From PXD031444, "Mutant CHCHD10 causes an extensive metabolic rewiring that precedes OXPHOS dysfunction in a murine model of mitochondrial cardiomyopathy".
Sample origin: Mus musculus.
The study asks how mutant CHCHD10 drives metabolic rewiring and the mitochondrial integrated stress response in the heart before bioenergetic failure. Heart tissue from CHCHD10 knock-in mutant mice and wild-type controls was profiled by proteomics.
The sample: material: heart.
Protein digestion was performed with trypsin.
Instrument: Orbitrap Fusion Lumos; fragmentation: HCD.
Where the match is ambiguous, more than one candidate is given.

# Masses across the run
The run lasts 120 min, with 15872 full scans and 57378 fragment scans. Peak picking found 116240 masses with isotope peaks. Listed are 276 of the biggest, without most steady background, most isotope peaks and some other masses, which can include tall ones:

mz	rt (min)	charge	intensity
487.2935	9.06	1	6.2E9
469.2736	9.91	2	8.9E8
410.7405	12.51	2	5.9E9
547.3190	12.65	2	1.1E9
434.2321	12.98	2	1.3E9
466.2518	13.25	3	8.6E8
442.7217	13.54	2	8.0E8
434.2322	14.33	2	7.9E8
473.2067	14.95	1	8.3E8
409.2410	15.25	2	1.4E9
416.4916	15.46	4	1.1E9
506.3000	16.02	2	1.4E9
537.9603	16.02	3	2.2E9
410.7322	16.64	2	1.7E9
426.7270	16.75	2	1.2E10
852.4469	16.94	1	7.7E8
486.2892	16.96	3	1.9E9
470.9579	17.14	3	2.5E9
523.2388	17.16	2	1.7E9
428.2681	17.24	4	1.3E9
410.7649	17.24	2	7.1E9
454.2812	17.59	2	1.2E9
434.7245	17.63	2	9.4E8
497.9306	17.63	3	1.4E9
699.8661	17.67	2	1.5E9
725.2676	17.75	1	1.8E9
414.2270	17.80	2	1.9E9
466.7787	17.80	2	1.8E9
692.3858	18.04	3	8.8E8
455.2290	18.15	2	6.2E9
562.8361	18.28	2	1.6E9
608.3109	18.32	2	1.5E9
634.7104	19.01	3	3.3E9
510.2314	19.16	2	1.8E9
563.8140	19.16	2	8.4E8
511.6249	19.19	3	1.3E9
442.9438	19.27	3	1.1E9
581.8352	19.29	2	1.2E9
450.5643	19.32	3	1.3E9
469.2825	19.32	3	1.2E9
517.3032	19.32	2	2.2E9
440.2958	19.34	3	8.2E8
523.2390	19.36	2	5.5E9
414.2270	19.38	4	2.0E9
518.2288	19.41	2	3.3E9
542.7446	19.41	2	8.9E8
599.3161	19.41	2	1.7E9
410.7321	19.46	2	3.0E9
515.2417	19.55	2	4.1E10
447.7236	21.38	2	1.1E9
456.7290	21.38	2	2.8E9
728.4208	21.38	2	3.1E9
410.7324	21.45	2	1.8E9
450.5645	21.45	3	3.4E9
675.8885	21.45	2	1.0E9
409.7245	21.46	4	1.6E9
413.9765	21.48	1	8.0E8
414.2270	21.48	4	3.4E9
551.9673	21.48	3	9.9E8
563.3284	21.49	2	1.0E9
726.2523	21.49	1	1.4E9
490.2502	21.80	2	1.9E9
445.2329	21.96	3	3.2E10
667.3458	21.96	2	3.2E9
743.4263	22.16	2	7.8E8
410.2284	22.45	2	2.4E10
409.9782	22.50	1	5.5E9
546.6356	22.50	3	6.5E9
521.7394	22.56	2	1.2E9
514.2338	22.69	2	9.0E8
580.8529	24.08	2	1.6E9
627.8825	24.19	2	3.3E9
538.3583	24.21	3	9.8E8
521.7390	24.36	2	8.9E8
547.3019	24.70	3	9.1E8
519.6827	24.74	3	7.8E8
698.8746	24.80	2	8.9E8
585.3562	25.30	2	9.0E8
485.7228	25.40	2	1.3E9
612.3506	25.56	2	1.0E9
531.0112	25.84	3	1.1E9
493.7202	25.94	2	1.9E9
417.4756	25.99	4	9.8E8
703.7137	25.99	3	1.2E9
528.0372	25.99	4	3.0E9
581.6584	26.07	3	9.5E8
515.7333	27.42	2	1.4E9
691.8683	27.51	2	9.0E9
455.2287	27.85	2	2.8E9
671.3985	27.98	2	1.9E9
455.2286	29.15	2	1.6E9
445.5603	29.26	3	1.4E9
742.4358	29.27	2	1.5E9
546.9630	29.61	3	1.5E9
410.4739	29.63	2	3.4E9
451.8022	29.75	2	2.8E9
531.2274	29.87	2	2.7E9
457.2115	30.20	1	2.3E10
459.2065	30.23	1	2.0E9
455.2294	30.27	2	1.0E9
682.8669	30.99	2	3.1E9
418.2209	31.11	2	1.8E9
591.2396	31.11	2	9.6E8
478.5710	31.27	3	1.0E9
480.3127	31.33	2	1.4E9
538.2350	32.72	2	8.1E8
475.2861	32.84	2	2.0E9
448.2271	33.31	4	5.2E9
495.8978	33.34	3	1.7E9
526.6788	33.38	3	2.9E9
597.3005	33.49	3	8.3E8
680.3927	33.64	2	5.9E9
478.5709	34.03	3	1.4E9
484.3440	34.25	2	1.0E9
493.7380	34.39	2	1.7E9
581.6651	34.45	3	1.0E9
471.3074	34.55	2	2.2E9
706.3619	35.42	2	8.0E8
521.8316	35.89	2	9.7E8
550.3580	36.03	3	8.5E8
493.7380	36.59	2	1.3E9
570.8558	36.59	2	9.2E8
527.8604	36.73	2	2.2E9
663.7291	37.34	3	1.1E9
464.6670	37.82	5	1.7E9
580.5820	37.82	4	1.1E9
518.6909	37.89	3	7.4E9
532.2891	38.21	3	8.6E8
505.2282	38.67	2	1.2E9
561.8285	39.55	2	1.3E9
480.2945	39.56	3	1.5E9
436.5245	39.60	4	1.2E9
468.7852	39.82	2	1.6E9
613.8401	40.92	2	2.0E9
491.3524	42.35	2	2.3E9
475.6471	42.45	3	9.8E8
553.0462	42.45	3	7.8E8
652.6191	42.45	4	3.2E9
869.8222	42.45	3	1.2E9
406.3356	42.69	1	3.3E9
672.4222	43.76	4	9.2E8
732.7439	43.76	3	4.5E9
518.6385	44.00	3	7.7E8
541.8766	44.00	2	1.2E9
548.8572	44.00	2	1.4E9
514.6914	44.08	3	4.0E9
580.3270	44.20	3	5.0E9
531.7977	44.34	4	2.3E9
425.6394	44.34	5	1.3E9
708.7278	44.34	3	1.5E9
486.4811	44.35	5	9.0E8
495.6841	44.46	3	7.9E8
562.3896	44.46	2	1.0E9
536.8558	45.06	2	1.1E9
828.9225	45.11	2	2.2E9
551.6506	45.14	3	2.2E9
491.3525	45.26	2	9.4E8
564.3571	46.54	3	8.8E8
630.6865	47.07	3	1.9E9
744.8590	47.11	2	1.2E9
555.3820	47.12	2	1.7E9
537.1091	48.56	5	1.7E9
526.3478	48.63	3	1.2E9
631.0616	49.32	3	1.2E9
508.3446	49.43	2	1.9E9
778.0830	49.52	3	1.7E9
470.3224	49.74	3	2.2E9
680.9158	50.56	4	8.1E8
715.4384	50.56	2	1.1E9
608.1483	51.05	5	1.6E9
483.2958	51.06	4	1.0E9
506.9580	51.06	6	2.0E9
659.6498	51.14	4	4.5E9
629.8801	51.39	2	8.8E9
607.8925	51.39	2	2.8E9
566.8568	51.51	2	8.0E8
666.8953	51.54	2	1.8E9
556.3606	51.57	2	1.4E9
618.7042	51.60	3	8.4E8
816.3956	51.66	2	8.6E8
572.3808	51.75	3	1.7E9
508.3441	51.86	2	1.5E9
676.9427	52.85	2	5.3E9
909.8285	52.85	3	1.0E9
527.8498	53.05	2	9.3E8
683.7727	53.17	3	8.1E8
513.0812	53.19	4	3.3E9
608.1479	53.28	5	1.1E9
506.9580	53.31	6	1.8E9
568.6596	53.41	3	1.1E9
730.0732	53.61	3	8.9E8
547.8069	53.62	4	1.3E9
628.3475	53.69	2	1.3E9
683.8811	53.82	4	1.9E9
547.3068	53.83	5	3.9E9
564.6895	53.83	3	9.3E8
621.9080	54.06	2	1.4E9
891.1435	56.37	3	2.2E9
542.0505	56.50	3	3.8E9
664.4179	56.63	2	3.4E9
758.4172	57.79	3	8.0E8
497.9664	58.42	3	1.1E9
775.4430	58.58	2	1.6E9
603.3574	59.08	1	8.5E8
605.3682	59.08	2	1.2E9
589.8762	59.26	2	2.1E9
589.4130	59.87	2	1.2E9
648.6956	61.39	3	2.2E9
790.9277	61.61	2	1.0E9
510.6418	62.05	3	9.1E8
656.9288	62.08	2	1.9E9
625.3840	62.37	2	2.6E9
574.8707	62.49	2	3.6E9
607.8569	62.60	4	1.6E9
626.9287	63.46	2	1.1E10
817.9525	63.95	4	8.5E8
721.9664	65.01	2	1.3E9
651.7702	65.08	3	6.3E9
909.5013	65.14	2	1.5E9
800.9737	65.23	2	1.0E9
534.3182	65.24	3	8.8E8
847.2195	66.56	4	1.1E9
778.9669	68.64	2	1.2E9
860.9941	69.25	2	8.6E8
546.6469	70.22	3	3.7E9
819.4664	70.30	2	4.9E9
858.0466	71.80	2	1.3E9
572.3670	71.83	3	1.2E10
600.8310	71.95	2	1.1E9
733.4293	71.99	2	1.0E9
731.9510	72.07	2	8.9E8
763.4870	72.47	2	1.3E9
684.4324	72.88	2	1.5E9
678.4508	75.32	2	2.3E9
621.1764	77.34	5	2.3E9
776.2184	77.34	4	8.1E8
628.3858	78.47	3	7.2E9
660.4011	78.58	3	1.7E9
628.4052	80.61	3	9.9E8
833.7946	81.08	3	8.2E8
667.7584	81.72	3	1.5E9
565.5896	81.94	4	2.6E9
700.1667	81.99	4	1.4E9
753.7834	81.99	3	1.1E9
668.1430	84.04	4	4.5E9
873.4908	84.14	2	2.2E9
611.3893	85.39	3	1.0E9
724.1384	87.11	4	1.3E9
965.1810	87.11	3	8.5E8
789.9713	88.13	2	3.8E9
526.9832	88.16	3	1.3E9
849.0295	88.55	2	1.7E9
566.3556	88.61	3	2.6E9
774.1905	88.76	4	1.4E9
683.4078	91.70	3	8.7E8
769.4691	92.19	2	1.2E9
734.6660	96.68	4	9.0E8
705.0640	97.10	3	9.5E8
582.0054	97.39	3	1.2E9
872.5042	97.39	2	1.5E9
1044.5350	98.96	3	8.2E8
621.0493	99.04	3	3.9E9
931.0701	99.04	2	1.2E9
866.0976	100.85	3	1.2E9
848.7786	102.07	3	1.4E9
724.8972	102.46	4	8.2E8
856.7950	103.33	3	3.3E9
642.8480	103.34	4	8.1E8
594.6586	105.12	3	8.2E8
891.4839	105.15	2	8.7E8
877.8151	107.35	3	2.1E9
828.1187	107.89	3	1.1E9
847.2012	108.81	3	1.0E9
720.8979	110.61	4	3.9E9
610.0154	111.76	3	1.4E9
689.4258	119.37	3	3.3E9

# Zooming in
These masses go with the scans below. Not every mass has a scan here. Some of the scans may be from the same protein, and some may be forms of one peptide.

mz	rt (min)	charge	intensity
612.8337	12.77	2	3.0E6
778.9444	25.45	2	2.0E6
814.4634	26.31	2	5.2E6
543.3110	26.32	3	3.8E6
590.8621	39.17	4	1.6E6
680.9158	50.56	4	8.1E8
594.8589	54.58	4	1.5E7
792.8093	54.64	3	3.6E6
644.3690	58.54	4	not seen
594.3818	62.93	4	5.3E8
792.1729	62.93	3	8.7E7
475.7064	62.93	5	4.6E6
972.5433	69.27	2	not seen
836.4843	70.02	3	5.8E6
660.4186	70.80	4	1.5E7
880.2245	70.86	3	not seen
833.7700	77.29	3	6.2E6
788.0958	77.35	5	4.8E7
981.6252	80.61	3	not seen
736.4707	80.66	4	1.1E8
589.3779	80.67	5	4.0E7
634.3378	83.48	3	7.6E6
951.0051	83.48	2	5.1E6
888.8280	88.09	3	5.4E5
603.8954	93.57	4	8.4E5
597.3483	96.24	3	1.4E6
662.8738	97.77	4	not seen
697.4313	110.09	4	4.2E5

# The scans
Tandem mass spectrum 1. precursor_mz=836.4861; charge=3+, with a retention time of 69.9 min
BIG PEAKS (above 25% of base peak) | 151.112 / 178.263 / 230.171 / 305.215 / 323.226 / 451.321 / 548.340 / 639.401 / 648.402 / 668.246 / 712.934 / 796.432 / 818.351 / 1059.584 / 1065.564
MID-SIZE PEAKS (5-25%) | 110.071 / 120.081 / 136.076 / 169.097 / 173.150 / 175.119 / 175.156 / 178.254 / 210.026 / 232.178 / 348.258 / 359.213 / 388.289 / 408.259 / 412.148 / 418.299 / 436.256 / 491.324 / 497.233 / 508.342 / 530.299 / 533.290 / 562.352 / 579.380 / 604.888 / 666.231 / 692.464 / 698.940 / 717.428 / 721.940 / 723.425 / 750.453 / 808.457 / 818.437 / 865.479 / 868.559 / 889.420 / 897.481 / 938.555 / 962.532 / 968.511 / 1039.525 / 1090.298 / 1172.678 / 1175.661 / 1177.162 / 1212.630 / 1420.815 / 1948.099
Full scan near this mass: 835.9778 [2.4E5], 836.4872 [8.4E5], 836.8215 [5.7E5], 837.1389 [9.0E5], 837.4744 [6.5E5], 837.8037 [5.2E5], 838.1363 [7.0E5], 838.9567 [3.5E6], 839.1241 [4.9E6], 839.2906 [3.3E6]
Top candidate: (tmtpro)-MK(tmtpro)LNISFPATGC(cam)QK(tmtpro) (99%)
Protein: Small ribosomal subunit protein eS6 (Rps6, P62754)
Peak identities: F immonium (120.08), cleaved tag (305.22), a1 (408.26), b1 (436.26), y1 (451.32), b3++ (491.32), y7++ (533.29), y2-NH3 (562.35), y2 (579.38), b5++ (604.89), b6-H2O++ (639.40), b6++ (648.40), b7-H2O++ (712.93), b7++ (721.94), y4 (796.43), b2 (868.56), y5 (897.48), y6 (968.51), y7 (1065.56), y8 (1212.63)

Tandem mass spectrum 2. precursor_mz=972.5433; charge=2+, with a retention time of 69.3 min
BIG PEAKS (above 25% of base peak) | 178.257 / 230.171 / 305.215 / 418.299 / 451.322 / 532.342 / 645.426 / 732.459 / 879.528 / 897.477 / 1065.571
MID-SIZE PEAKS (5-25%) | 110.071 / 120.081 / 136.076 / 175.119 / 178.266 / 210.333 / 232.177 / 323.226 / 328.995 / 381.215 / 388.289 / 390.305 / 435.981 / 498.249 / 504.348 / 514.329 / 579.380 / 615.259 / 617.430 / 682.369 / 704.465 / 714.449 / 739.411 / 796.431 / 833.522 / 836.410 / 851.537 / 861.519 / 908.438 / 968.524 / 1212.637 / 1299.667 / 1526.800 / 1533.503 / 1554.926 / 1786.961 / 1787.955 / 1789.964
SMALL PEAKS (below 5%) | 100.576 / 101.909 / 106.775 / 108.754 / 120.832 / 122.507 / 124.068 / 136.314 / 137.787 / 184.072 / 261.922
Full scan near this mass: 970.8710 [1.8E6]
Relative to scan 1, the neutral mass is about 563.36 Da lighter. The peaks in common include scan 1's y1, y2, y4, y5, y6, y7 and y8.
Top candidate: (tmtpro)-LNISFPATGC(cam)QK(tmtpro) (90%)
Protein: Small ribosomal subunit protein eS6 (Rps6, P62754)
Peak identities: F immonium (120.08), cleaved tag (305.22), a1 (390.31), b1 (418.30), y1 (451.32), a2 (504.35), b2-H2O (514.33), b2 (532.34), y2 (579.38), internal PATGC(cam)Q (615.26), a3 (617.43), b3 (645.43), a4 (704.47), b4-H2O (714.45), b4 (732.46), y3 (739.41), y4 (796.43), a5 (851.54), b5-H2O (861.52), b5 (879.53), y5 (897.48), y6 (968.52), y7 (1065.57), y8 (1212.64), y9 (1299.67), y11 (1526.80)

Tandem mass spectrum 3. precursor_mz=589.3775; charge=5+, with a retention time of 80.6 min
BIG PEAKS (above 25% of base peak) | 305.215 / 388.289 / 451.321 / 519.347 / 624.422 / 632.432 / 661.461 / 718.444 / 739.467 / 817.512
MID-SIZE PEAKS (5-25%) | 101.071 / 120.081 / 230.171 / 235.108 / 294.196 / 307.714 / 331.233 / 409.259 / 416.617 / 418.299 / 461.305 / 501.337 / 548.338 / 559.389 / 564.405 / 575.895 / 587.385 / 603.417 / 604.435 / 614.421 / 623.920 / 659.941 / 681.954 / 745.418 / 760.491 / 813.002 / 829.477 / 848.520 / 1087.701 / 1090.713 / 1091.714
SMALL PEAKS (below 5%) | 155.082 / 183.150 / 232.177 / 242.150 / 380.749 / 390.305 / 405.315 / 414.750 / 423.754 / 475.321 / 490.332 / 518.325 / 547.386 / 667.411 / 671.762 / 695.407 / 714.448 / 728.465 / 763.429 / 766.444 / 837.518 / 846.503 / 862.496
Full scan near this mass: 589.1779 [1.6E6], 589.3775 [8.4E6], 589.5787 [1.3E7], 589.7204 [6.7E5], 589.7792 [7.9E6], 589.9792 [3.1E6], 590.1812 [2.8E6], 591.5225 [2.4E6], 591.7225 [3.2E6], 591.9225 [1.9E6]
Top candidate: (tmtpro)-LTIQGLK(tmtpro)DFAPGK(tmtpro)PLK(tmtpro) (99%)
Protein: Aconitate hydratase, mitochondrial (Aco2, Q99KI0)
Peak identities: Q immonium (101.07), F immonium (120.08), internal PG (155.08), internal IQ (242.15), cleaved tag (305.22), y3++ (331.23), a1 (390.31), y6+++ (416.62), b1 (418.30), y1 (451.32), internal GK(tmtpro) (490.33), b2-H2O (501.34), b2 (519.35), y4++ (547.39), internal K(tmtpro)D (548.34), y2 (564.41), y5++ (575.90), internal PGK(tmtpro) (587.39), internal GLK(tmtpro) (603.42), a3 (604.44), b3-H2O (614.42), y6++ (624.42), b3 (632.43), y7++ (659.94), y3 (661.46), y10+++ (671.76), b7++ (681.95), internal K(tmtpro)DF (695.41), internal GLK(tmtpro)D (718.44), y12+++ (728.47), b8++ (739.47), b4 (760.49), internal K(tmtpro)DFA (766.44), b9++ (813.00), b5 (817.51), b10++ (848.52)

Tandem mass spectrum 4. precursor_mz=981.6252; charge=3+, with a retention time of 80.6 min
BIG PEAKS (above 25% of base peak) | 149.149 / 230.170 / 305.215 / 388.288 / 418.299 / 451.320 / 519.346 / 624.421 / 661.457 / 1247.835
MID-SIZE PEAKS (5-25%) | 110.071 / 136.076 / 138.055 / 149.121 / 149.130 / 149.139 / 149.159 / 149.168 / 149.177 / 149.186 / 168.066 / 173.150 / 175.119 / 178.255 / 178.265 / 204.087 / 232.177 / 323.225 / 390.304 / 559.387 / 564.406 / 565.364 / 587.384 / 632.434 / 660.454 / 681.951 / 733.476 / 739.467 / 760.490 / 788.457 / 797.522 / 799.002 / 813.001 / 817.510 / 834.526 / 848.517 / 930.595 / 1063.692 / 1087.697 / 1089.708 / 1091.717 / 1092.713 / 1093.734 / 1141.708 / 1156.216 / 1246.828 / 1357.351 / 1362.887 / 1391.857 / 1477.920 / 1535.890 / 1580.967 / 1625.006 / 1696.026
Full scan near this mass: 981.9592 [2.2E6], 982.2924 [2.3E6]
The same neutral mass as scan 3, at another charge and at about the same time. Shared peaks include scan 3's b7++, b8++, b9++, b10++, y1, y2, y3 and y6++.
Top candidate: (tmtpro)-LTIQGLK(tmtpro)DFAPGK(tmtpro)PLK(tmtpro) (99%)
Protein: Aconitate hydratase, mitochondrial (Aco2, Q99KI0)
Peak identities: cleaved tag (305.22), a1 (390.30), b1 (418.30), y1 (451.32), b2 (519.35), y2 (564.41), internal PGK(tmtpro) (587.38), y6++ (624.42), b3 (632.43), y3 (661.46), b7++ (681.95), y8++ (733.48), b8++ (739.47), b4 (760.49), internal PGK(tmtpro)PL (797.52), b9++ (813.00), b5 (817.51), b10++ (848.52), b6 (930.60), b13++ (1141.71), y13++ (1156.22), y6 (1247.84), b7 (1362.89), b8 (1477.92), y9 (1580.97), b9 (1625.01), b10 (1696.03)

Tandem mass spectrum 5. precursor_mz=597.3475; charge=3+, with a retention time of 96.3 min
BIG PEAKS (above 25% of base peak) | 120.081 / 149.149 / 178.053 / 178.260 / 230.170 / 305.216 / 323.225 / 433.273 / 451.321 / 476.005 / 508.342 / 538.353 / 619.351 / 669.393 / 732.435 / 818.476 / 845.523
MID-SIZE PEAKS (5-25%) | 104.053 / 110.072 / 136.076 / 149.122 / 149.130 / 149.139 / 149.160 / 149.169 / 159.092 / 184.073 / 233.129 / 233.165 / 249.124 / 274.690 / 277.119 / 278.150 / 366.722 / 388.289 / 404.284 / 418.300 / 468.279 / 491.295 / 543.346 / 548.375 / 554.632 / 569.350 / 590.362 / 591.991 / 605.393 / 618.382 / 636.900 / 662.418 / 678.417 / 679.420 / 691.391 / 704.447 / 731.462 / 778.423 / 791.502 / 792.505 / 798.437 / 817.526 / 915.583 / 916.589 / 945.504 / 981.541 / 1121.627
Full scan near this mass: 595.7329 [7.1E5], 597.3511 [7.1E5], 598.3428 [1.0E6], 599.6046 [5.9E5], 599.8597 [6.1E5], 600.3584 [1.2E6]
Top candidate: (tmtpro)-QWLLFEMSK(tmtpro) (99%)
Protein: H-2 class II histocompatibility antigen gamma chain (Cd74, P04441)
Peak identities: M immonium (104.05), F immonium (120.08), W immonium (159.09), internal FE-CO (249.12), internal FE (277.12), cleaved tag (305.22), b1 (433.27), y1 (451.32), y2 (538.35), b2 (619.35), y3 (669.39), a3 (704.45), b3 (732.44), y4 (798.44), a4 (817.53), b4 (845.52), y5 (945.50), b6 (1121.63)

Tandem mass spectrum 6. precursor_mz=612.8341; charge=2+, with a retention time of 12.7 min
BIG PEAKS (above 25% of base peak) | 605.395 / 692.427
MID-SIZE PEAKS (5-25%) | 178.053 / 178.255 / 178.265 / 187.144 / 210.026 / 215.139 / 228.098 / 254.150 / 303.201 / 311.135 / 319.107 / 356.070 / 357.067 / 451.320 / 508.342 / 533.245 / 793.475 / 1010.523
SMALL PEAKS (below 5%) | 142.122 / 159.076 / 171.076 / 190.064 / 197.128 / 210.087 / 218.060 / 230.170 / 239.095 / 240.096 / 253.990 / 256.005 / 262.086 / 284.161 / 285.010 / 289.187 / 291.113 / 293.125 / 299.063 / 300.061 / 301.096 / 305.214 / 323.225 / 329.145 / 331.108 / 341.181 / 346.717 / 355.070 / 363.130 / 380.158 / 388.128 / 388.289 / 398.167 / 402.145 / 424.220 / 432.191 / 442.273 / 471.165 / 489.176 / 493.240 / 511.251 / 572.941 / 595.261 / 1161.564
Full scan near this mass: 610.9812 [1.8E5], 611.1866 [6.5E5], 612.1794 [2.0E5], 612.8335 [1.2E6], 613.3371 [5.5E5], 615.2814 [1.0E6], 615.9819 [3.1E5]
Top candidate: ITGC(cam)TSPGK(tmtpro) (99%)
Protein: T-complex protein 1 subunit delta (Cct4, P80315)
Peak identities: internal TG (159.08), a2 (187.14), internal GC(cam)-CO (190.06), b2-H2O (197.13), b2 (215.14), internal GC(cam) (218.06), b3-H2O (254.15), internal C(cam)T (262.09), internal TGC(cam)-H2O (301.10), cleaved tag (305.21), internal TGC(cam) (319.11), y4++ (346.72), b4 (432.19), y1 (451.32), y2 (508.34), y3 (605.40), y4 (692.43), y5 (793.48), y7 (1010.52)

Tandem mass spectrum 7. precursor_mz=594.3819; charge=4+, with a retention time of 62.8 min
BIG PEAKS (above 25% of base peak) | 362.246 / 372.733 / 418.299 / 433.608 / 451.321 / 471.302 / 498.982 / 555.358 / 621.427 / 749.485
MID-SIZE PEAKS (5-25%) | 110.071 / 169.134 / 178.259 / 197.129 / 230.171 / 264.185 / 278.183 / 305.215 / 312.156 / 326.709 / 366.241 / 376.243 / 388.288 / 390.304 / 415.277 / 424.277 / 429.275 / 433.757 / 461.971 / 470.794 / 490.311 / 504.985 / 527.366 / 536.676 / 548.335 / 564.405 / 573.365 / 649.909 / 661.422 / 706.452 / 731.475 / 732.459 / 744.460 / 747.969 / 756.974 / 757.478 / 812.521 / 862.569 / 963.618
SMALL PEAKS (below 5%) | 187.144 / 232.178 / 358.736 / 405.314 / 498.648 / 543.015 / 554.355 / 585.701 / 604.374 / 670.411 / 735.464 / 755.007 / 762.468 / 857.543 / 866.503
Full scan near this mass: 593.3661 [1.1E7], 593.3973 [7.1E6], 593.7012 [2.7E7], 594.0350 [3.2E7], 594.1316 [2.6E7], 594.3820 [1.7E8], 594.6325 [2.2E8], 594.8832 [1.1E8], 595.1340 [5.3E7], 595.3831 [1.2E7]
Top candidate: (tmtpro)-IHPVDK(tmtpro)LTIQGLK(tmtpro) (99%)
Protein: Aconitate hydratase, mitochondrial (Aco2, Q99KI0)
Peak identities: H immonium (110.07), internal PV-CO (169.13), internal PV (197.13), b2++ (278.18), cleaved tag (305.22), internal PVD (312.16), b3++ (326.71), b4++ (376.24), a1 (390.30), b1 (418.30), b6+++ (433.61), b5++ (433.76), y1 (451.32), b7+++ (471.30), b8+++ (504.99), a2 (527.37), internal DK(tmtpro) (548.34), b2 (555.36), y2 (564.41), b11+++ (604.37), y3 (621.43), b6++ (649.91), internal DK(tmtpro)L (661.42), b7++ (706.45), y4-H2O (731.48), y4-NH3 (732.46), internal PVDK(tmtpro) (744.46), b8-H2O++ (747.97), y4 (749.49), y8++ (755.01), b8++ (756.97), b8++ isotope (757.48), internal DK(tmtpro)LT (762.47), y9++ (812.52), internal PVDK(tmtpro)L (857.54), y5 (862.57), b5 (866.50), y6 (963.62)

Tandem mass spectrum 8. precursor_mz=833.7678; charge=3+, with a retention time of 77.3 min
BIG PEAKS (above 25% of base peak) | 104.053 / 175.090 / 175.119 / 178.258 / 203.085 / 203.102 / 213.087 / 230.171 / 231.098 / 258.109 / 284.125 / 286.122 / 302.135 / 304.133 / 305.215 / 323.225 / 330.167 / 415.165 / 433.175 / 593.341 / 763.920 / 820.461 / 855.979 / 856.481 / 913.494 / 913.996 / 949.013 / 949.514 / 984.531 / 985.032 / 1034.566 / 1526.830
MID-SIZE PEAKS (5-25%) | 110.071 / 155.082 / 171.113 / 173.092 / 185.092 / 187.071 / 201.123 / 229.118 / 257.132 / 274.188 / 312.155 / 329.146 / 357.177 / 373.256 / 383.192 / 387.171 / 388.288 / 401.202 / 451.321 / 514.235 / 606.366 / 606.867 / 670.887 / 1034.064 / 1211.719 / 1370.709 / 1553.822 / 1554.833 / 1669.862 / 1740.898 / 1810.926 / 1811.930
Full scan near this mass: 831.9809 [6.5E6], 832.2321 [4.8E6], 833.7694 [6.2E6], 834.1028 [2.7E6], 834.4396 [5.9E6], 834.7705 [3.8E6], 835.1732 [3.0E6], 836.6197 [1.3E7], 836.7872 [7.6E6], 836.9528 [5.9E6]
Top candidate: MATEVAADALGEEWK(tmtpro)GYVVR (99%)
Protein: Small ribosomal subunit protein eS6 (Rps6, P62754)
Peak identities: M immonium (104.05), internal AT-H2O (155.08), internal VA (171.11), internal AT (173.09), a2 (175.09), y1 (175.12), internal AD (187.07), internal EV-CO (201.12), b2 (203.09), internal TE-CO (203.10), internal TE-H2O (213.09), internal EV (229.12), internal TE (231.10), internal AAD (258.11), y2 (274.19), internal ATE-H2O (284.13), b3-H2O (286.12), internal ATE (302.14), b3 (304.13), cleaved tag (305.22), internal TEV-H2O (312.16), internal AADA (329.15), internal TEV (330.17), internal VAAD (357.18), y3 (373.26), internal ATEV (401.20), b4-H2O (415.17), b4 (433.18), b5-H2O (514.24), y5 (593.34), y7++ (606.37), y7++ isotope (606.87), y8++ (670.89), y10++ (763.92), y11++ (820.46), y12++ (855.98), y12++ isotope (856.48), y13++ (913.49), y13++ isotope (914.00), y14++ (949.01), y14++ isotope (949.51), y15++ (984.53), y15++ isotope (985.03), y16++ (1034.06), y16++ isotope (1034.57), y7 (1211.72), y10 (1526.83)

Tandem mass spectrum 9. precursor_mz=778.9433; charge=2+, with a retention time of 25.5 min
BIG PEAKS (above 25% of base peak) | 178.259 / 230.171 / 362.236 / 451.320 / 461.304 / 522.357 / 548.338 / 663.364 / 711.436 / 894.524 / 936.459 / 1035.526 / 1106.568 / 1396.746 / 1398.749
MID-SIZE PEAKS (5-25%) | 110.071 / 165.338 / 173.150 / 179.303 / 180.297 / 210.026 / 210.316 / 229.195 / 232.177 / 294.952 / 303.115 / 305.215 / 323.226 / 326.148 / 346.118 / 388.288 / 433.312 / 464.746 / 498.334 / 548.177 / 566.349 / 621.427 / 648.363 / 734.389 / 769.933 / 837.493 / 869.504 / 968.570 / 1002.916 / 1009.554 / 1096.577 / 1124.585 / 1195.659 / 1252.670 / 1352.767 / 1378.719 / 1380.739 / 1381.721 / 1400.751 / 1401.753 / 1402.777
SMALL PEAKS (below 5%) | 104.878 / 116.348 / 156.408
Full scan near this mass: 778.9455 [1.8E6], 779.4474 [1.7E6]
Top candidate: (tmtpro)-GVSDGSEVAK(tmtpro) (99%)
Protein: Adenosine 5'-monophosphoramidase HINT2 (Hint2, Q9D0S9)
Peak identities: cleaved tag (305.22), b1 (362.24), a2 (433.31), y1 (451.32), b2 (461.30), y2 (522.36), b3 (548.34), y3 (621.43), b4 (663.36), p-H2O++ (769.93), y5 (837.49), y6 (894.52), b7 (936.46), y7 (1009.55), b8 (1035.53), y8 (1096.58), b9 (1106.57), y9 (1195.66)

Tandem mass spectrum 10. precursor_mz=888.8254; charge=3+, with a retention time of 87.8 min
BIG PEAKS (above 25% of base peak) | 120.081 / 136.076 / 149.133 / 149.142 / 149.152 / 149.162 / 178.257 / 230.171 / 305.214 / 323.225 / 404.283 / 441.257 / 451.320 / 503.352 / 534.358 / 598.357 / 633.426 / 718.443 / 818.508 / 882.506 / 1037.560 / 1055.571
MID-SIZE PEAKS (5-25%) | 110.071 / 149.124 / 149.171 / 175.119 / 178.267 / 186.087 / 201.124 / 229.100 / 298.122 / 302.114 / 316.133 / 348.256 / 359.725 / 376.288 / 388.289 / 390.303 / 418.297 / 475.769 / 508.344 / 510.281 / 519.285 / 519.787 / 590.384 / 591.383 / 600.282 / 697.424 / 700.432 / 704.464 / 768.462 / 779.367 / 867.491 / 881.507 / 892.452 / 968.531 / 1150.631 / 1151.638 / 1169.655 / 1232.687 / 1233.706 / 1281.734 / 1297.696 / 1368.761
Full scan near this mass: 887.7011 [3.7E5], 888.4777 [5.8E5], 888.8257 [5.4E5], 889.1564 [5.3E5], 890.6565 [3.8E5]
Top candidate: (tmtpro)-VVSQYSSLLSPMSVNAVM(ox)K(tmtpro) (99%)
Protein: T-complex protein 1 subunit delta (Cct4, P80315)
Peak identities: Y immonium (136.08), internal NA (186.09), internal SL (201.12), internal PM (229.10), internal SPM-H2O (298.12), cleaved tag (305.21), internal SPM (316.13), a1 (376.29), b1 (404.28), y1 (451.32), b2 (503.35), y2-CH4SO (534.36), b3 (590.38), y2 (598.36), internal PMSVNA (600.28), y3-CH4SO (633.43), y3 (697.42), b4-H2O (700.43), y4-CH4SO (704.46), b4 (718.44), y4 (768.46), y5-CH4SO (818.51), p-CH4SO+++ (867.49), b5 (881.51), y5 (882.51), b6 (968.53), b7-H2O (1037.56), b7 (1055.57), b8-NH3 (1151.64), b9 (1281.73), b10 (1368.76)

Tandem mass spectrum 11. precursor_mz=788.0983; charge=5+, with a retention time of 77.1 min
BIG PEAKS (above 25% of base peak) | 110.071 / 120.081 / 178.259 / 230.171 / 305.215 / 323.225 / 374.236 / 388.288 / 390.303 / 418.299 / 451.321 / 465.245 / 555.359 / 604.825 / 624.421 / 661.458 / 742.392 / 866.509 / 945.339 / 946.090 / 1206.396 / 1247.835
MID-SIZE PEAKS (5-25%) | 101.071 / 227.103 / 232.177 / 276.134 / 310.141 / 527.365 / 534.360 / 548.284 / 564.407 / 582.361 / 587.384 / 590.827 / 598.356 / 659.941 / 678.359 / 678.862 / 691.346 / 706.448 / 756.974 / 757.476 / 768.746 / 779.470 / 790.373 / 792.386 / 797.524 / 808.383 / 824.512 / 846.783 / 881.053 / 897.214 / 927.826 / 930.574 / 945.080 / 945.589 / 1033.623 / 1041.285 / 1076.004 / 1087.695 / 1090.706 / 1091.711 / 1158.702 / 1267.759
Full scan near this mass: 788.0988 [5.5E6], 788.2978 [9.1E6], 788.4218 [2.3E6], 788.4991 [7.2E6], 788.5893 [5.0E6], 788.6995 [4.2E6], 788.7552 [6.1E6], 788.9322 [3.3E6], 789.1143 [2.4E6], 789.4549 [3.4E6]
Compared with scan 4, the neutral mass is about 993.60 Da heavier. Recurring here: scan 4's b1, y1, y2, y3, y6 and y6++.
Top candidate: (tmtpro)-IHPVDK(tmtpro)LTIQGLK(tmtpro)DFAPGK(tmtpro)PLK(tmtpro) (99%)
Protein: Aconitate hydratase, mitochondrial (Aco2, Q99KI0)
Peak identities: Q immonium (101.07), H immonium (110.07), F immonium (120.08), cleaved tag (305.22), a1 (390.30), b1 (418.30), y1 (451.32), a2 (527.37), b2 (555.36), y2 (564.41), internal PGK(tmtpro) (587.38), y6++ (624.42), y7++ (659.94), y3 (661.46), b7++ (706.45), b8++ (756.97), b8++ isotope (757.48), internal PGK(tmtpro)PL (797.52), b14+++ (824.51), b5 (866.51), b16+++ (897.21), y6 (1247.84)

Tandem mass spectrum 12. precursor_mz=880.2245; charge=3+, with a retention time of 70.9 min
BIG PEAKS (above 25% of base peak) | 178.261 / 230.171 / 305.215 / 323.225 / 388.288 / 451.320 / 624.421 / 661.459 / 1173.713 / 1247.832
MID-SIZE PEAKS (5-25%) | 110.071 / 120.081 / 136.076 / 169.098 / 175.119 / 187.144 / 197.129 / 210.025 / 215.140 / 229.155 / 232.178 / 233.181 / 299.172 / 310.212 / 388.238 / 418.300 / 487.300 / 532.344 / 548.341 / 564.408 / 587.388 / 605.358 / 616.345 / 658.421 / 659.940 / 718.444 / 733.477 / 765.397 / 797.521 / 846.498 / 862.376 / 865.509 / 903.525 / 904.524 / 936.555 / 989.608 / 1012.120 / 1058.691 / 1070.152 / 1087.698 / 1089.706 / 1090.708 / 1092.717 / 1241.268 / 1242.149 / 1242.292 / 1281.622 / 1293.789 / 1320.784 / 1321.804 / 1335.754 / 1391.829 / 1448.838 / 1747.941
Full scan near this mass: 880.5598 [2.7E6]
Against scan 3, the neutral mass is about 304.20 Da lighter. The peaks in common include scan 3's y1, y2, y3, y6++ and y7++.
Top candidate: LTIQGLK(tmtpro)DFAPGK(tmtpro)PLK(tmtpro) (99%)
Protein: Aconitate hydratase, mitochondrial (Aco2, Q99KI0)
Peak identities: F immonium (120.08), a2 (187.14), b2-H2O (197.13), b2 (215.14), internal IQG (299.17), cleaved tag (305.22), b3-H2O (310.21), y1 (451.32), y2 (564.41), internal PGK(tmtpro) (587.39), y6++ (624.42), internal APGK(tmtpro) (658.42), y7++ (659.94), y3 (661.46), internal GLK(tmtpro)D (718.44), y8++ (733.48), internal PGK(tmtpro)PL (797.52), b13++ (989.61), b7 (1058.69), b8 (1173.71), y6 (1247.83), b9 (1320.78), b10 (1391.83)

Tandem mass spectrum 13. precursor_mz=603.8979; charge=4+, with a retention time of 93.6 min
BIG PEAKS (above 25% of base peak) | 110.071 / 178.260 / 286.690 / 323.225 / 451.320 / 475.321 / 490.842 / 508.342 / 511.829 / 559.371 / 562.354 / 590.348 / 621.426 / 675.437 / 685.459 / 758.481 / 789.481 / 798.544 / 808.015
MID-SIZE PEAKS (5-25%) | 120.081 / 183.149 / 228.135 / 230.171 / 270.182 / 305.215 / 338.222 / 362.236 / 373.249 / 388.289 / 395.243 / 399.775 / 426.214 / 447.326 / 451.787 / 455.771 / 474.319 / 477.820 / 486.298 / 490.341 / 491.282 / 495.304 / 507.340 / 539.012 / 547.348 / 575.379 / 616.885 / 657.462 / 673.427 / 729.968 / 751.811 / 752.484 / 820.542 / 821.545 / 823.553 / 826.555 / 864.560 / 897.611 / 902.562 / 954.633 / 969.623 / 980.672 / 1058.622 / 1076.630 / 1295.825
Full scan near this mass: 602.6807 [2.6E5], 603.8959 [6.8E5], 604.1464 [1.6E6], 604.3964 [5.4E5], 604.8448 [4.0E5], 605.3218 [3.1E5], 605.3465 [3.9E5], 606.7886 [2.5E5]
Top candidate: (tmtpro)-GIPILVGLLDHPK(tmtpro)K(tmtpro) (90%)
Protein: Catenin delta-1 (Ctnnd1, P30999)
Peak identities: H immonium (110.07), internal LVG (270.18), cleaved tag (305.22), b1 (362.24), y4+++ (373.25), a2 (447.33), y1 (451.32), b2 (475.32), y3++ (490.84), y9+++ (539.01), y4++ (559.37), y5++ (616.89), a4 (657.46), y6++ (673.43), b4 (685.46), y7++ (729.97), y8++ (758.48), b5 (798.54), y9++ (808.02), y10++ (864.56), b6 (897.61), b7 (954.63), y12++ (969.62), y3 (980.67), b10 (1295.83)
Another precursor seems to contribute: (tmtpro)-GSIINISSIIGK(tmtpro)/3 at m/z 604.05, with y2 (508.34), b3 (562.35), y3 (621.43), b4 (675.44), b5 (789.48), y5 (821.55), b6 (902.56), b8 (1076.63)

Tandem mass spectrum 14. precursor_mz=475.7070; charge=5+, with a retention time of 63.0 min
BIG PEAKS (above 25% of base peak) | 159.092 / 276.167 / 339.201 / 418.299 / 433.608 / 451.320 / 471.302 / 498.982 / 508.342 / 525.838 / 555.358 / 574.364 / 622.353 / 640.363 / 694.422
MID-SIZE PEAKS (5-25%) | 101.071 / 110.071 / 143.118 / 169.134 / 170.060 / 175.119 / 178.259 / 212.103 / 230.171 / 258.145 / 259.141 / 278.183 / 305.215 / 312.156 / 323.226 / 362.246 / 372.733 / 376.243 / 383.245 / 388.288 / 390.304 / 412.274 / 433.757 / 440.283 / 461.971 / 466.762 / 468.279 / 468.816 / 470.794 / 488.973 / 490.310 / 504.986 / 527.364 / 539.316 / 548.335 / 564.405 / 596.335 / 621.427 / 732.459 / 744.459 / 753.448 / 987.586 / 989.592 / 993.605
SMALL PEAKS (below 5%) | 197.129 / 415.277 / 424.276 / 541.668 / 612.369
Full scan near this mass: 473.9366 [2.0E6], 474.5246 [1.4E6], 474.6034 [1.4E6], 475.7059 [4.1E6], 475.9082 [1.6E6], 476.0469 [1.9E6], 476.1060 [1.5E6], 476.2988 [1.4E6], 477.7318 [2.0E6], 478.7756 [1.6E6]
Same neutral mass as scan 7, in a different charge state and at about the same time. Shared peaks include scan 7's b4++, b5++, b6+++, b7+++, b8+++, y1, y2 and y3.
Top candidate: (tmtpro)-IHPVDK(tmtpro)LTIQGLK(tmtpro) (99%)
Protein: Aconitate hydratase, mitochondrial (Aco2, Q99KI0)
Peak identities: Q immonium (101.07), H immonium (110.07), b2++ (278.18), cleaved tag (305.22), internal PVD (312.16), b4++ (376.24), a1 (390.30), b1 (418.30), b6+++ (433.61), b5++ (433.76), y1 (451.32), b7+++ (471.30), b8+++ (504.99), a2 (527.36), b2 (555.36), y2 (564.41), y3 (621.43), y4-NH3 (732.46), internal PVDK(tmtpro) (744.46)

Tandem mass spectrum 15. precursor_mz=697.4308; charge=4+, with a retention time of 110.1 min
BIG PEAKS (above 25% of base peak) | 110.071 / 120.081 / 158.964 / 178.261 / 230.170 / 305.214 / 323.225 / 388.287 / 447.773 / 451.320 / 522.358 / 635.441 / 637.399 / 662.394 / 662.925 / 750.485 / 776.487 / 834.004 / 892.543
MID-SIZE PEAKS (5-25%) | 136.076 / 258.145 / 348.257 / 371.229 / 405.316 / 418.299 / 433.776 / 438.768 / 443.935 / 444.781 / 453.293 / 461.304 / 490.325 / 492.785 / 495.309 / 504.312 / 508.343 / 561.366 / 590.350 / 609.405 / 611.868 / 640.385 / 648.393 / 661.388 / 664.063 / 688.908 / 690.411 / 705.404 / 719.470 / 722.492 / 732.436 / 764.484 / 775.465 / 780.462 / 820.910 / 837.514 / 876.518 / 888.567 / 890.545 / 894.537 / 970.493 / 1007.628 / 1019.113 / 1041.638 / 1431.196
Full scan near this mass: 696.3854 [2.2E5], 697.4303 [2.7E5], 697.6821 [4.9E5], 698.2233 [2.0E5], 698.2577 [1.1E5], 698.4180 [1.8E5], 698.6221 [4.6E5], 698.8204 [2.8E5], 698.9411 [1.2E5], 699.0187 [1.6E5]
Top candidate: K(tmtpro)GFLSGLLDNIK(tmtpro)QELAK(tmtpro) (99%)
Protein: Mitochondrial import inner membrane translocase subunit TIM44 (Timm44, O35857)
Peak identities: F immonium (120.08), internal LSG (258.15), cleaved tag (305.21), internal LSGL (371.23), a1 (405.32), b6-H2O++ (438.77), b6++ (447.77), y1 (451.32), b2 (490.33), b7-H2O++ (495.31), b7++ (504.31), y2 (522.36), internal K(tmtpro)Q (561.37), a3 (609.41), y3 (635.44), b3 (637.40), y6++ (662.93), internal K(tmtpro)QE (690.41), y7++ (719.47), a4 (722.49), b4 (750.49), y4 (764.48), internal DNIK(tmtpro) (775.47), y8++ (776.49), y9++ (834.00), b5 (837.51), b6-H2O (876.52), y10++ (890.55), y5 (892.54), b6 (894.54), b7 (1007.63), y13++ (1019.11)

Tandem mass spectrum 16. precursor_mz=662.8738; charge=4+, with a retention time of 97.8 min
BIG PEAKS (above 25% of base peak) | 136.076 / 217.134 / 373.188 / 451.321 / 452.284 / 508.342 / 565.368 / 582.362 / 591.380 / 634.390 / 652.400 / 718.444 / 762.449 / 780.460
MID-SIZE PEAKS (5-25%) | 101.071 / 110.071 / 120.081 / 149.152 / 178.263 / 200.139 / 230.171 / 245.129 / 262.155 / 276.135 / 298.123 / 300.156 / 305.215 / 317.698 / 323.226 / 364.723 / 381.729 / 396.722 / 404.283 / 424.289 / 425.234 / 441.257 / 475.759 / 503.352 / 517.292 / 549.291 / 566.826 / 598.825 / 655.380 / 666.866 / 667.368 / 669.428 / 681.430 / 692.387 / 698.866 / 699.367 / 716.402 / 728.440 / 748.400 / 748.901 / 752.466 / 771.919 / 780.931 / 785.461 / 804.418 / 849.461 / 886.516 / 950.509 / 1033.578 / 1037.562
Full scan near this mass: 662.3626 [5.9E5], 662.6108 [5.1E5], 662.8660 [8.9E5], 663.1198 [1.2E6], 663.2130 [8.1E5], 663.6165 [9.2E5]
Compared with scan 10, the neutral mass is about 15.99 Da lighter. The peaks in common include that scan's b1, b2, b4 and y1. Shifted by that mass: that scan's y2 to 582.36, y3 to 681.43, y4 to 752.47.
Top candidate: (tmtpro)-VVSQYSSLLSPMSVNAVMK(tmtpro) (90%)
Protein: T-complex protein 1 subunit delta (Cct4, P80315)
Peak identities: Q immonium (101.07), Y immonium (136.08), cleaved tag (305.22), b1 (404.28), y1 (451.32), b2 (503.35), y2 (582.36), y3 (681.43), b4 (718.44), y4 (752.47), b7-H2O (1037.56)
Another precursor seems to contribute: (tmtpro)-FLSQPFQVAEVFTGHM(ox)GK(tmtpro)/4 at m/z 662.61, with y2 (508.34), b2 (565.37), b3 (652.40), y3 (655.38), b4 (780.46), y5 (849.46), y6 (950.51)

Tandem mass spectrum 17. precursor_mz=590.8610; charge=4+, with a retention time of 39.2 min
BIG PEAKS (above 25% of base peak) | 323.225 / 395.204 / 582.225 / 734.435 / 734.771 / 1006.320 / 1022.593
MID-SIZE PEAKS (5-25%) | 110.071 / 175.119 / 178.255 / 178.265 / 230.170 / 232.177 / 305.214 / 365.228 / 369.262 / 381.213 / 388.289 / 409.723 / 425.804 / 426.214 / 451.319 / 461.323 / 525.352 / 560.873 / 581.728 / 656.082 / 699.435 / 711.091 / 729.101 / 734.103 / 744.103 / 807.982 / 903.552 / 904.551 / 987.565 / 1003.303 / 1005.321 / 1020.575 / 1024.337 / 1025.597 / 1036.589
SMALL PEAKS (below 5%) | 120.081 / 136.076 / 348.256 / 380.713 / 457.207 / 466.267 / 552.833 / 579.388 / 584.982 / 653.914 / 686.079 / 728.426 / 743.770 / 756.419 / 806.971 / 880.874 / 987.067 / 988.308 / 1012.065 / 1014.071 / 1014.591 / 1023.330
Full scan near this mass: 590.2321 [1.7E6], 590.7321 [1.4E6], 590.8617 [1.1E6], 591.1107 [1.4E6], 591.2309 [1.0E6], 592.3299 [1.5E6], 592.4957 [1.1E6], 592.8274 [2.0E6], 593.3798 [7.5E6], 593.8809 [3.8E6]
Top candidate: (tmtpro)-K(tmtpro)IAQAQGLK(tmtpro)DGYR (90%)
Protein: Adenosine 5'-monophosphoramidase HINT2 (Hint2, Q9D0S9)
Peak identities: Y immonium (136.08), y1 (175.12), cleaved tag (305.21), b1++ (369.26), y3 (395.20), b2++ (425.80), b3++ (461.32), b4++ (525.35), b5++ (560.87), b10+++ (656.08)

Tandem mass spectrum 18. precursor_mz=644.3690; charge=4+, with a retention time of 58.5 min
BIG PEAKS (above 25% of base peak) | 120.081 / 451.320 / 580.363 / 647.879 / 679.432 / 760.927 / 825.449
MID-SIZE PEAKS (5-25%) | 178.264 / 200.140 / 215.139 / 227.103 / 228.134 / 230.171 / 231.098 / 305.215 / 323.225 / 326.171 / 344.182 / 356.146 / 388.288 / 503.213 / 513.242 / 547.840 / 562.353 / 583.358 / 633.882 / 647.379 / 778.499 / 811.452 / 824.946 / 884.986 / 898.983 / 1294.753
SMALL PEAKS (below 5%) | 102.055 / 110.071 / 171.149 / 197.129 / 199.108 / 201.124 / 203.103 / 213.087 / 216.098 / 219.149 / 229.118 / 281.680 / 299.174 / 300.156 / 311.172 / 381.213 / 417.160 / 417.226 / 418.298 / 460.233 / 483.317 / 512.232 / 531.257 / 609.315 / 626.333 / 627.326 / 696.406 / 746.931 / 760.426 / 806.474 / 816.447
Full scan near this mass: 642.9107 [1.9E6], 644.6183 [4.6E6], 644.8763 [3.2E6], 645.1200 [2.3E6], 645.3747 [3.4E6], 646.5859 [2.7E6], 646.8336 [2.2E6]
Top candidate: (tmtpro)-K(tmtpro)VEEAEPEEFVVEK(tmtpro) (99%)
Protein: Chromobox protein homolog 3 (Cbx3, P23198)
Peak identities: E immonium (102.06), F immonium (120.08), internal EP-CO (199.11), internal VE-CO (201.12), internal EP (227.10), internal VE (229.12), y2-H2O++ (281.68), cleaved tag (305.22), internal EPE (356.15), y1 (451.32), b3++ (483.32), internal PEEF (503.21), b4++ (547.84), y2-H2O (562.35), y2 (580.36), b5++ (583.36), b6++ (647.88), y3 (679.43), b7++ (696.41), b8++ (760.93), y4 (778.50), b9-H2O++ (816.45), b9++ (825.45), b10++ (898.98), b6 (1294.75)

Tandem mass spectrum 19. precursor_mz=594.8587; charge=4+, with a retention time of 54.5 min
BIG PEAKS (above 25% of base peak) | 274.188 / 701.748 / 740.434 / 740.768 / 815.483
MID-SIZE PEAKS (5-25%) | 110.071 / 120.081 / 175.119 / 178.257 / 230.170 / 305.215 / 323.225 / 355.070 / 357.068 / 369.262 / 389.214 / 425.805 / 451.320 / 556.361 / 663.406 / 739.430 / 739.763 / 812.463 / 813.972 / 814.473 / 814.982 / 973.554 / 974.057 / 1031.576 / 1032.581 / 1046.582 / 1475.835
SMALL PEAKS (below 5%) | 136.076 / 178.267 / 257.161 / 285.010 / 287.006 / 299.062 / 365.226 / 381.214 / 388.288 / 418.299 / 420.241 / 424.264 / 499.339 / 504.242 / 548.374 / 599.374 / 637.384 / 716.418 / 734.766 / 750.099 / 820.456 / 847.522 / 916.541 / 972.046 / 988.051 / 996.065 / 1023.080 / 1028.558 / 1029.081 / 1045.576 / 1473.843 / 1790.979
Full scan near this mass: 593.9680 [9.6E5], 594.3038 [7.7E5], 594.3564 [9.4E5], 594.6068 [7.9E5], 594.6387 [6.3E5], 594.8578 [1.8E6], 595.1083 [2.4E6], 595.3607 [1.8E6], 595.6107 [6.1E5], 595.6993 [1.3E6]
Top candidate: (tmtpro)-K(tmtpro)LFNLSK(tmtpro)EDDVR (99%)
Protein: Small ribosomal subunit protein eS6 (Rps6, P62754)
Peak identities: F immonium (120.08), y1 (175.12), y2-NH3 (257.16), y2 (274.19), cleaved tag (305.22), b1++ (369.26), y3 (389.21), b2++ (425.81), b3++ (499.34), y4 (504.24), b4++ (556.36), b9+++ (663.41), b10+++ (701.75), b11+++ (734.77), y11++ (820.46)

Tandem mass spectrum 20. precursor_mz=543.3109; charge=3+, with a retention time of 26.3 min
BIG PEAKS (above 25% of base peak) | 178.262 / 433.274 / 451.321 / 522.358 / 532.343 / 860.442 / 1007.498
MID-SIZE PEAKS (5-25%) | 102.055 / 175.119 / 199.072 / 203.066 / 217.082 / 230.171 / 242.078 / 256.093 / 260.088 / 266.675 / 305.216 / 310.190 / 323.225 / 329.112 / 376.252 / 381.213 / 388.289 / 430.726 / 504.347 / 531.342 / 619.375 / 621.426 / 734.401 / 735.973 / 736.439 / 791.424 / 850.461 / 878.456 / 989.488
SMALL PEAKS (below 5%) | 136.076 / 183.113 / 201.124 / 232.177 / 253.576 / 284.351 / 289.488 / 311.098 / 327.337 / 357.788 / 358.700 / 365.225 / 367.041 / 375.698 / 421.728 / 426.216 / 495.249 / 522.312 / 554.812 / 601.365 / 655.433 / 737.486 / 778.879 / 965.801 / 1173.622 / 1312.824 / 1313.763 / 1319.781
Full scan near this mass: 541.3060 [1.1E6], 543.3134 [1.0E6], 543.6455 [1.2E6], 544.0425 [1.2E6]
Against scan 9, this peptide measures about 71.04 Da heavier. Recurring here: scan 9's y1, y2 and y3. Moved by the same mass: scan 9's b1 to 433.27 (b2 here), b2 to 532.34 (b3 here), b3 to 619.38 (b4 here), b4 to 734.40 (b5 here), b7 to 1007.50 (b8 here).
Top candidate: (tmtpro)-AGVSDGSEVAK(tmtpro) (99%)
Protein: Adenosine 5'-monophosphoramidase HINT2 (Hint2, Q9D0S9)
Peak identities: E immonium (102.06), internal SE-H2O (199.07), internal SD (203.07), internal SE (217.08), internal SDG-H2O (242.08), internal SDG (260.09), cleaved tag (305.22), b1 (376.25), b2 (433.27), y1 (451.32), a3 (504.35), y2 (522.36), b3 (532.34), b4-H2O (601.37), b4 (619.38), y3 (621.43), b5 (734.40), b6 (791.42), a7 (850.46), b7-H2O (860.44), b7 (878.46), b8-H2O (989.49), b8 (1007.50)

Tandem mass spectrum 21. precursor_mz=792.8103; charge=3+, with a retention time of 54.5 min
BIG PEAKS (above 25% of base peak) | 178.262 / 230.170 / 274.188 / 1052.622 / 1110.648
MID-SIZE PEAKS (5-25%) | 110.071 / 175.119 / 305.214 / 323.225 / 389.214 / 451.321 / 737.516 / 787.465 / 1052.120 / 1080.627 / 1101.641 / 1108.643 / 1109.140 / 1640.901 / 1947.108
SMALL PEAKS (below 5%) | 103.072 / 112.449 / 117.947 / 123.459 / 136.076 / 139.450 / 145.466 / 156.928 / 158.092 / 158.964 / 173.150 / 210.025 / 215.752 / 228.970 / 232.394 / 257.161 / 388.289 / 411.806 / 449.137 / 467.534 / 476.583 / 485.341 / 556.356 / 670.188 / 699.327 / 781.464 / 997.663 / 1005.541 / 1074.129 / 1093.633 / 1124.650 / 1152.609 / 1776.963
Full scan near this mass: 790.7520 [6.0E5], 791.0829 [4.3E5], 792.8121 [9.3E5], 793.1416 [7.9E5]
Same neutral mass as scan 19, at another charge and at about the same time. Recurring here: that scan's b4++, y1, y2 and y3.
Top candidate: (tmtpro)-K(tmtpro)LFNLSK(tmtpro)EDDVR (99%)
Protein: Small ribosomal subunit protein eS6 (Rps6, P62754)
Peak identities: y1-NH3 (158.09), y1 (175.12), y2-NH3 (257.16), y2 (274.19), cleaved tag (305.21), y3 (389.21), b4++ (556.36), b1 (737.52), b3 (997.66), b10++ (1052.12), b10++ isotope (1052.62), b11++ (1101.64), y7 (1152.61)

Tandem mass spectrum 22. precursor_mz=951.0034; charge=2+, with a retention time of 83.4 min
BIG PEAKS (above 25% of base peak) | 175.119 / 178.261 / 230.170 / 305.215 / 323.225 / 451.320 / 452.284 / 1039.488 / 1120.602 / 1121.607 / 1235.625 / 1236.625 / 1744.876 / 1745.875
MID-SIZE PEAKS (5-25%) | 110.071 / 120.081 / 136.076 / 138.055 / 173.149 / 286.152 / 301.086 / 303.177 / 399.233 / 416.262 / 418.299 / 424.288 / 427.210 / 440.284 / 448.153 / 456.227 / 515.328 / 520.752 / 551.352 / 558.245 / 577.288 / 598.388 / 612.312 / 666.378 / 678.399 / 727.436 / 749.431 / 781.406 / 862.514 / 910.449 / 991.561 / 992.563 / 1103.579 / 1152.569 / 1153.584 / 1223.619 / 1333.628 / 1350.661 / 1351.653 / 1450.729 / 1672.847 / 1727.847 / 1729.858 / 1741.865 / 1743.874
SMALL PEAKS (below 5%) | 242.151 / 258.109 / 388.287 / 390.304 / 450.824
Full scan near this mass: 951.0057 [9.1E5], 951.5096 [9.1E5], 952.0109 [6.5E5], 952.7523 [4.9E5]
Top candidate: (tmtpro)-FVDDEELAYVIQR (99%)
Protein: Ubiquinone biosynthesis protein COQ4 homolog, mitochondrial (Coq4, Q8BGB8)
Peak identities: F immonium (120.08), Y immonium (136.08), y1 (175.12), y2-NH3 (286.15), y2 (303.18), cleaved tag (305.22), y3-NH3 (399.23), y3 (416.26), a1 (424.29), b1 (452.28), y4 (515.33), b2 (551.35), b3 (666.38), y5 (678.40), y6 (749.43), b4 (781.41), y7 (862.51), b5 (910.45), y8 (991.56), b6 (1039.49), y9-NH3 (1103.58), y9 (1120.60), b7 (1152.57), b8 (1223.62), y10 (1235.63), y10 isotope (1236.63), y11-NH3 (1333.63), y11 (1350.66), y11 isotope (1351.65)

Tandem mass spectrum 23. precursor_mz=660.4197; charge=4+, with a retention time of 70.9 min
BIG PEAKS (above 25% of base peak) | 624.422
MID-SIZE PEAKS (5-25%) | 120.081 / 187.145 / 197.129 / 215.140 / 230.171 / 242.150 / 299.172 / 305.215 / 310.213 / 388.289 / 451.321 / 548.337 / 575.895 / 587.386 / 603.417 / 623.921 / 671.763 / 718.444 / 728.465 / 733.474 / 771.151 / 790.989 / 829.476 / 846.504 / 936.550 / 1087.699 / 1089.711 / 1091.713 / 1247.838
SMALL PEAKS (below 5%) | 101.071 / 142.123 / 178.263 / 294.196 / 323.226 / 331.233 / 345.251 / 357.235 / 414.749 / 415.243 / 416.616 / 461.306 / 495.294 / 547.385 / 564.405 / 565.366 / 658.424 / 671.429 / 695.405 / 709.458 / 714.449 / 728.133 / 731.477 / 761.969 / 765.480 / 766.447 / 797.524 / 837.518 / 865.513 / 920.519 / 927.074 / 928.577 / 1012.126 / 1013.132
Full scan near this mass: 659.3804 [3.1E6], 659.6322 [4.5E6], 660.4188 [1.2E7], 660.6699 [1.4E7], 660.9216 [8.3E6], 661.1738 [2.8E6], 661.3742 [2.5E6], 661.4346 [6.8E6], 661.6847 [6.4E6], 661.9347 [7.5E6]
The same neutral mass as scan 12, in a different charge state and at about the same time. The peaks in common include scan 12's b2, y1, y2, y6, y6++ and y8++.
Top candidate: LTIQGLK(tmtpro)DFAPGK(tmtpro)PLK(tmtpro) (99%)
Protein: Aconitate hydratase, mitochondrial (Aco2, Q99KI0)
Peak identities: Q immonium (101.07), F immonium (120.08), a2 (187.15), b2-H2O (197.13), b2 (215.14), internal IQ (242.15), internal IQG (299.17), cleaved tag (305.22), b3-H2O (310.21), y3++ (331.23), y6+++ (416.62), y1 (451.32), b5-H2O (495.29), y4++ (547.39), internal K(tmtpro)D (548.34), y2 (564.41), y5++ (575.90), internal PGK(tmtpro) (587.39), internal GLK(tmtpro) (603.42), y6++ (624.42), internal APGK(tmtpro) (658.42), y10+++ (671.76), internal K(tmtpro)DF (695.41), y11+++ (709.46), internal GLK(tmtpro)D (718.44), y12+++ (728.47), internal QGLK(tmtpro) (731.48), y8++ (733.47), internal K(tmtpro)DFA (766.45), y13+++ (771.15), y9++ (790.99), internal PGK(tmtpro)PL (797.52), y6 (1247.84)

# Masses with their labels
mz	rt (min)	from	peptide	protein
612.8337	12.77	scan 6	ITGC(cam)TSPGK(tmtpro)	Cct4
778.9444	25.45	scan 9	(tmtpro)-GVSDGSEVAK(tmtpro)	Hint2
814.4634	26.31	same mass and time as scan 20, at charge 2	(tmtpro)-AGVSDGSEVAK(tmtpro)	Hint2
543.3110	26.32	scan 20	(tmtpro)-AGVSDGSEVAK(tmtpro)	Hint2
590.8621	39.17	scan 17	(tmtpro)-K(tmtpro)IAQAQGLK(tmtpro)DGYR	Hint2
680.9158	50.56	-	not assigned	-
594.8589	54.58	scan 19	(tmtpro)-K(tmtpro)LFNLSK(tmtpro)EDDVR	Rps6
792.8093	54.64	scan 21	(tmtpro)-K(tmtpro)LFNLSK(tmtpro)EDDVR	Rps6
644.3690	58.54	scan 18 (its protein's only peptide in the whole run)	(tmtpro)-K(tmtpro)VEEAEPEEFVVEK(tmtpro)	Cbx3 (rests on one peptide)
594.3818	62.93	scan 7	(tmtpro)-IHPVDK(tmtpro)LTIQGLK(tmtpro)	Aco2
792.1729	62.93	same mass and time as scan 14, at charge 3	(tmtpro)-IHPVDK(tmtpro)LTIQGLK(tmtpro)	Aco2
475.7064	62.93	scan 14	(tmtpro)-IHPVDK(tmtpro)LTIQGLK(tmtpro)	Aco2
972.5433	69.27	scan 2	(tmtpro)-LNISFPATGC(cam)QK(tmtpro)	Rps6
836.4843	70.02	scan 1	(tmtpro)-MK(tmtpro)LNISFPATGC(cam)QK(tmtpro)	Rps6
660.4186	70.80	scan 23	LTIQGLK(tmtpro)DFAPGK(tmtpro)PLK(tmtpro)	Aco2
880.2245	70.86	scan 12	LTIQGLK(tmtpro)DFAPGK(tmtpro)PLK(tmtpro)	Aco2
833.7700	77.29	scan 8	MATEVAADALGEEWK(tmtpro)GYVVR	Rps6
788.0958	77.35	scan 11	(tmtpro)-IHPVDK(tmtpro)LTIQGLK(tmtpro)DFAPGK(tmtpro)PLK(tmtpro)	Aco2
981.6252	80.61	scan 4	(tmtpro)-LTIQGLK(tmtpro)DFAPGK(tmtpro)PLK(tmtpro)	Aco2
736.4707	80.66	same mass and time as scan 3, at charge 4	(tmtpro)-LTIQGLK(tmtpro)DFAPGK(tmtpro)PLK(tmtpro)	Aco2
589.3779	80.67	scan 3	(tmtpro)-LTIQGLK(tmtpro)DFAPGK(tmtpro)PLK(tmtpro)	Aco2
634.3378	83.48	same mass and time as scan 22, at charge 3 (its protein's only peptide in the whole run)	(tmtpro)-FVDDEELAYVIQR	Coq4 (rests on one peptide)
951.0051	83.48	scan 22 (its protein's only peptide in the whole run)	(tmtpro)-FVDDEELAYVIQR	Coq4 (rests on one peptide)
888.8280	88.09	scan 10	(tmtpro)-VVSQYSSLLSPMSVNAVM(ox)K(tmtpro)	Cct4
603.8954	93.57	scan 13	(tmtpro)-GIPILVGLLDHPK(tmtpro)K(tmtpro)	Ctnnd1
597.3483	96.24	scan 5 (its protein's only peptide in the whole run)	(tmtpro)-QWLLFEMSK(tmtpro)	Cd74 (rests on one peptide)
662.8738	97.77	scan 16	(tmtpro)-VVSQYSSLLSPMSVNAVMK(tmtpro)	Cct4
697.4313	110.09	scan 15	K(tmtpro)GFLSGLLDNIK(tmtpro)QELAK(tmtpro)	Timm44

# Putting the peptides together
- Scans 1, 2, 8, 19 and 21: 4 peptides of Small ribosomal subunit protein eS6 (Rps6, P62754). These scans cover residues 1-14, 32-51 and 143-154 of its 249 residues.
- Scans 3, 4, 7, 11, 12, 14 and 23: 3 peptides of Aconitate hydratase, mitochondrial (Aco2, Q99KI0). These scans cover residues 718-739 of its 780 residues.
- Scans 6, 10 and 16: 2 peptides of T-complex protein 1 subunit delta (Cct4, P80315). These scans cover residues 175-193 and 376-384 of its 539 residues.
- Scans 9, 17 and 20: 3 peptides of Adenosine 5'-monophosphoramidase HINT2 (Hint2, Q9D0S9). These scans cover residues 32-42 and 120-132 of its 163 residues.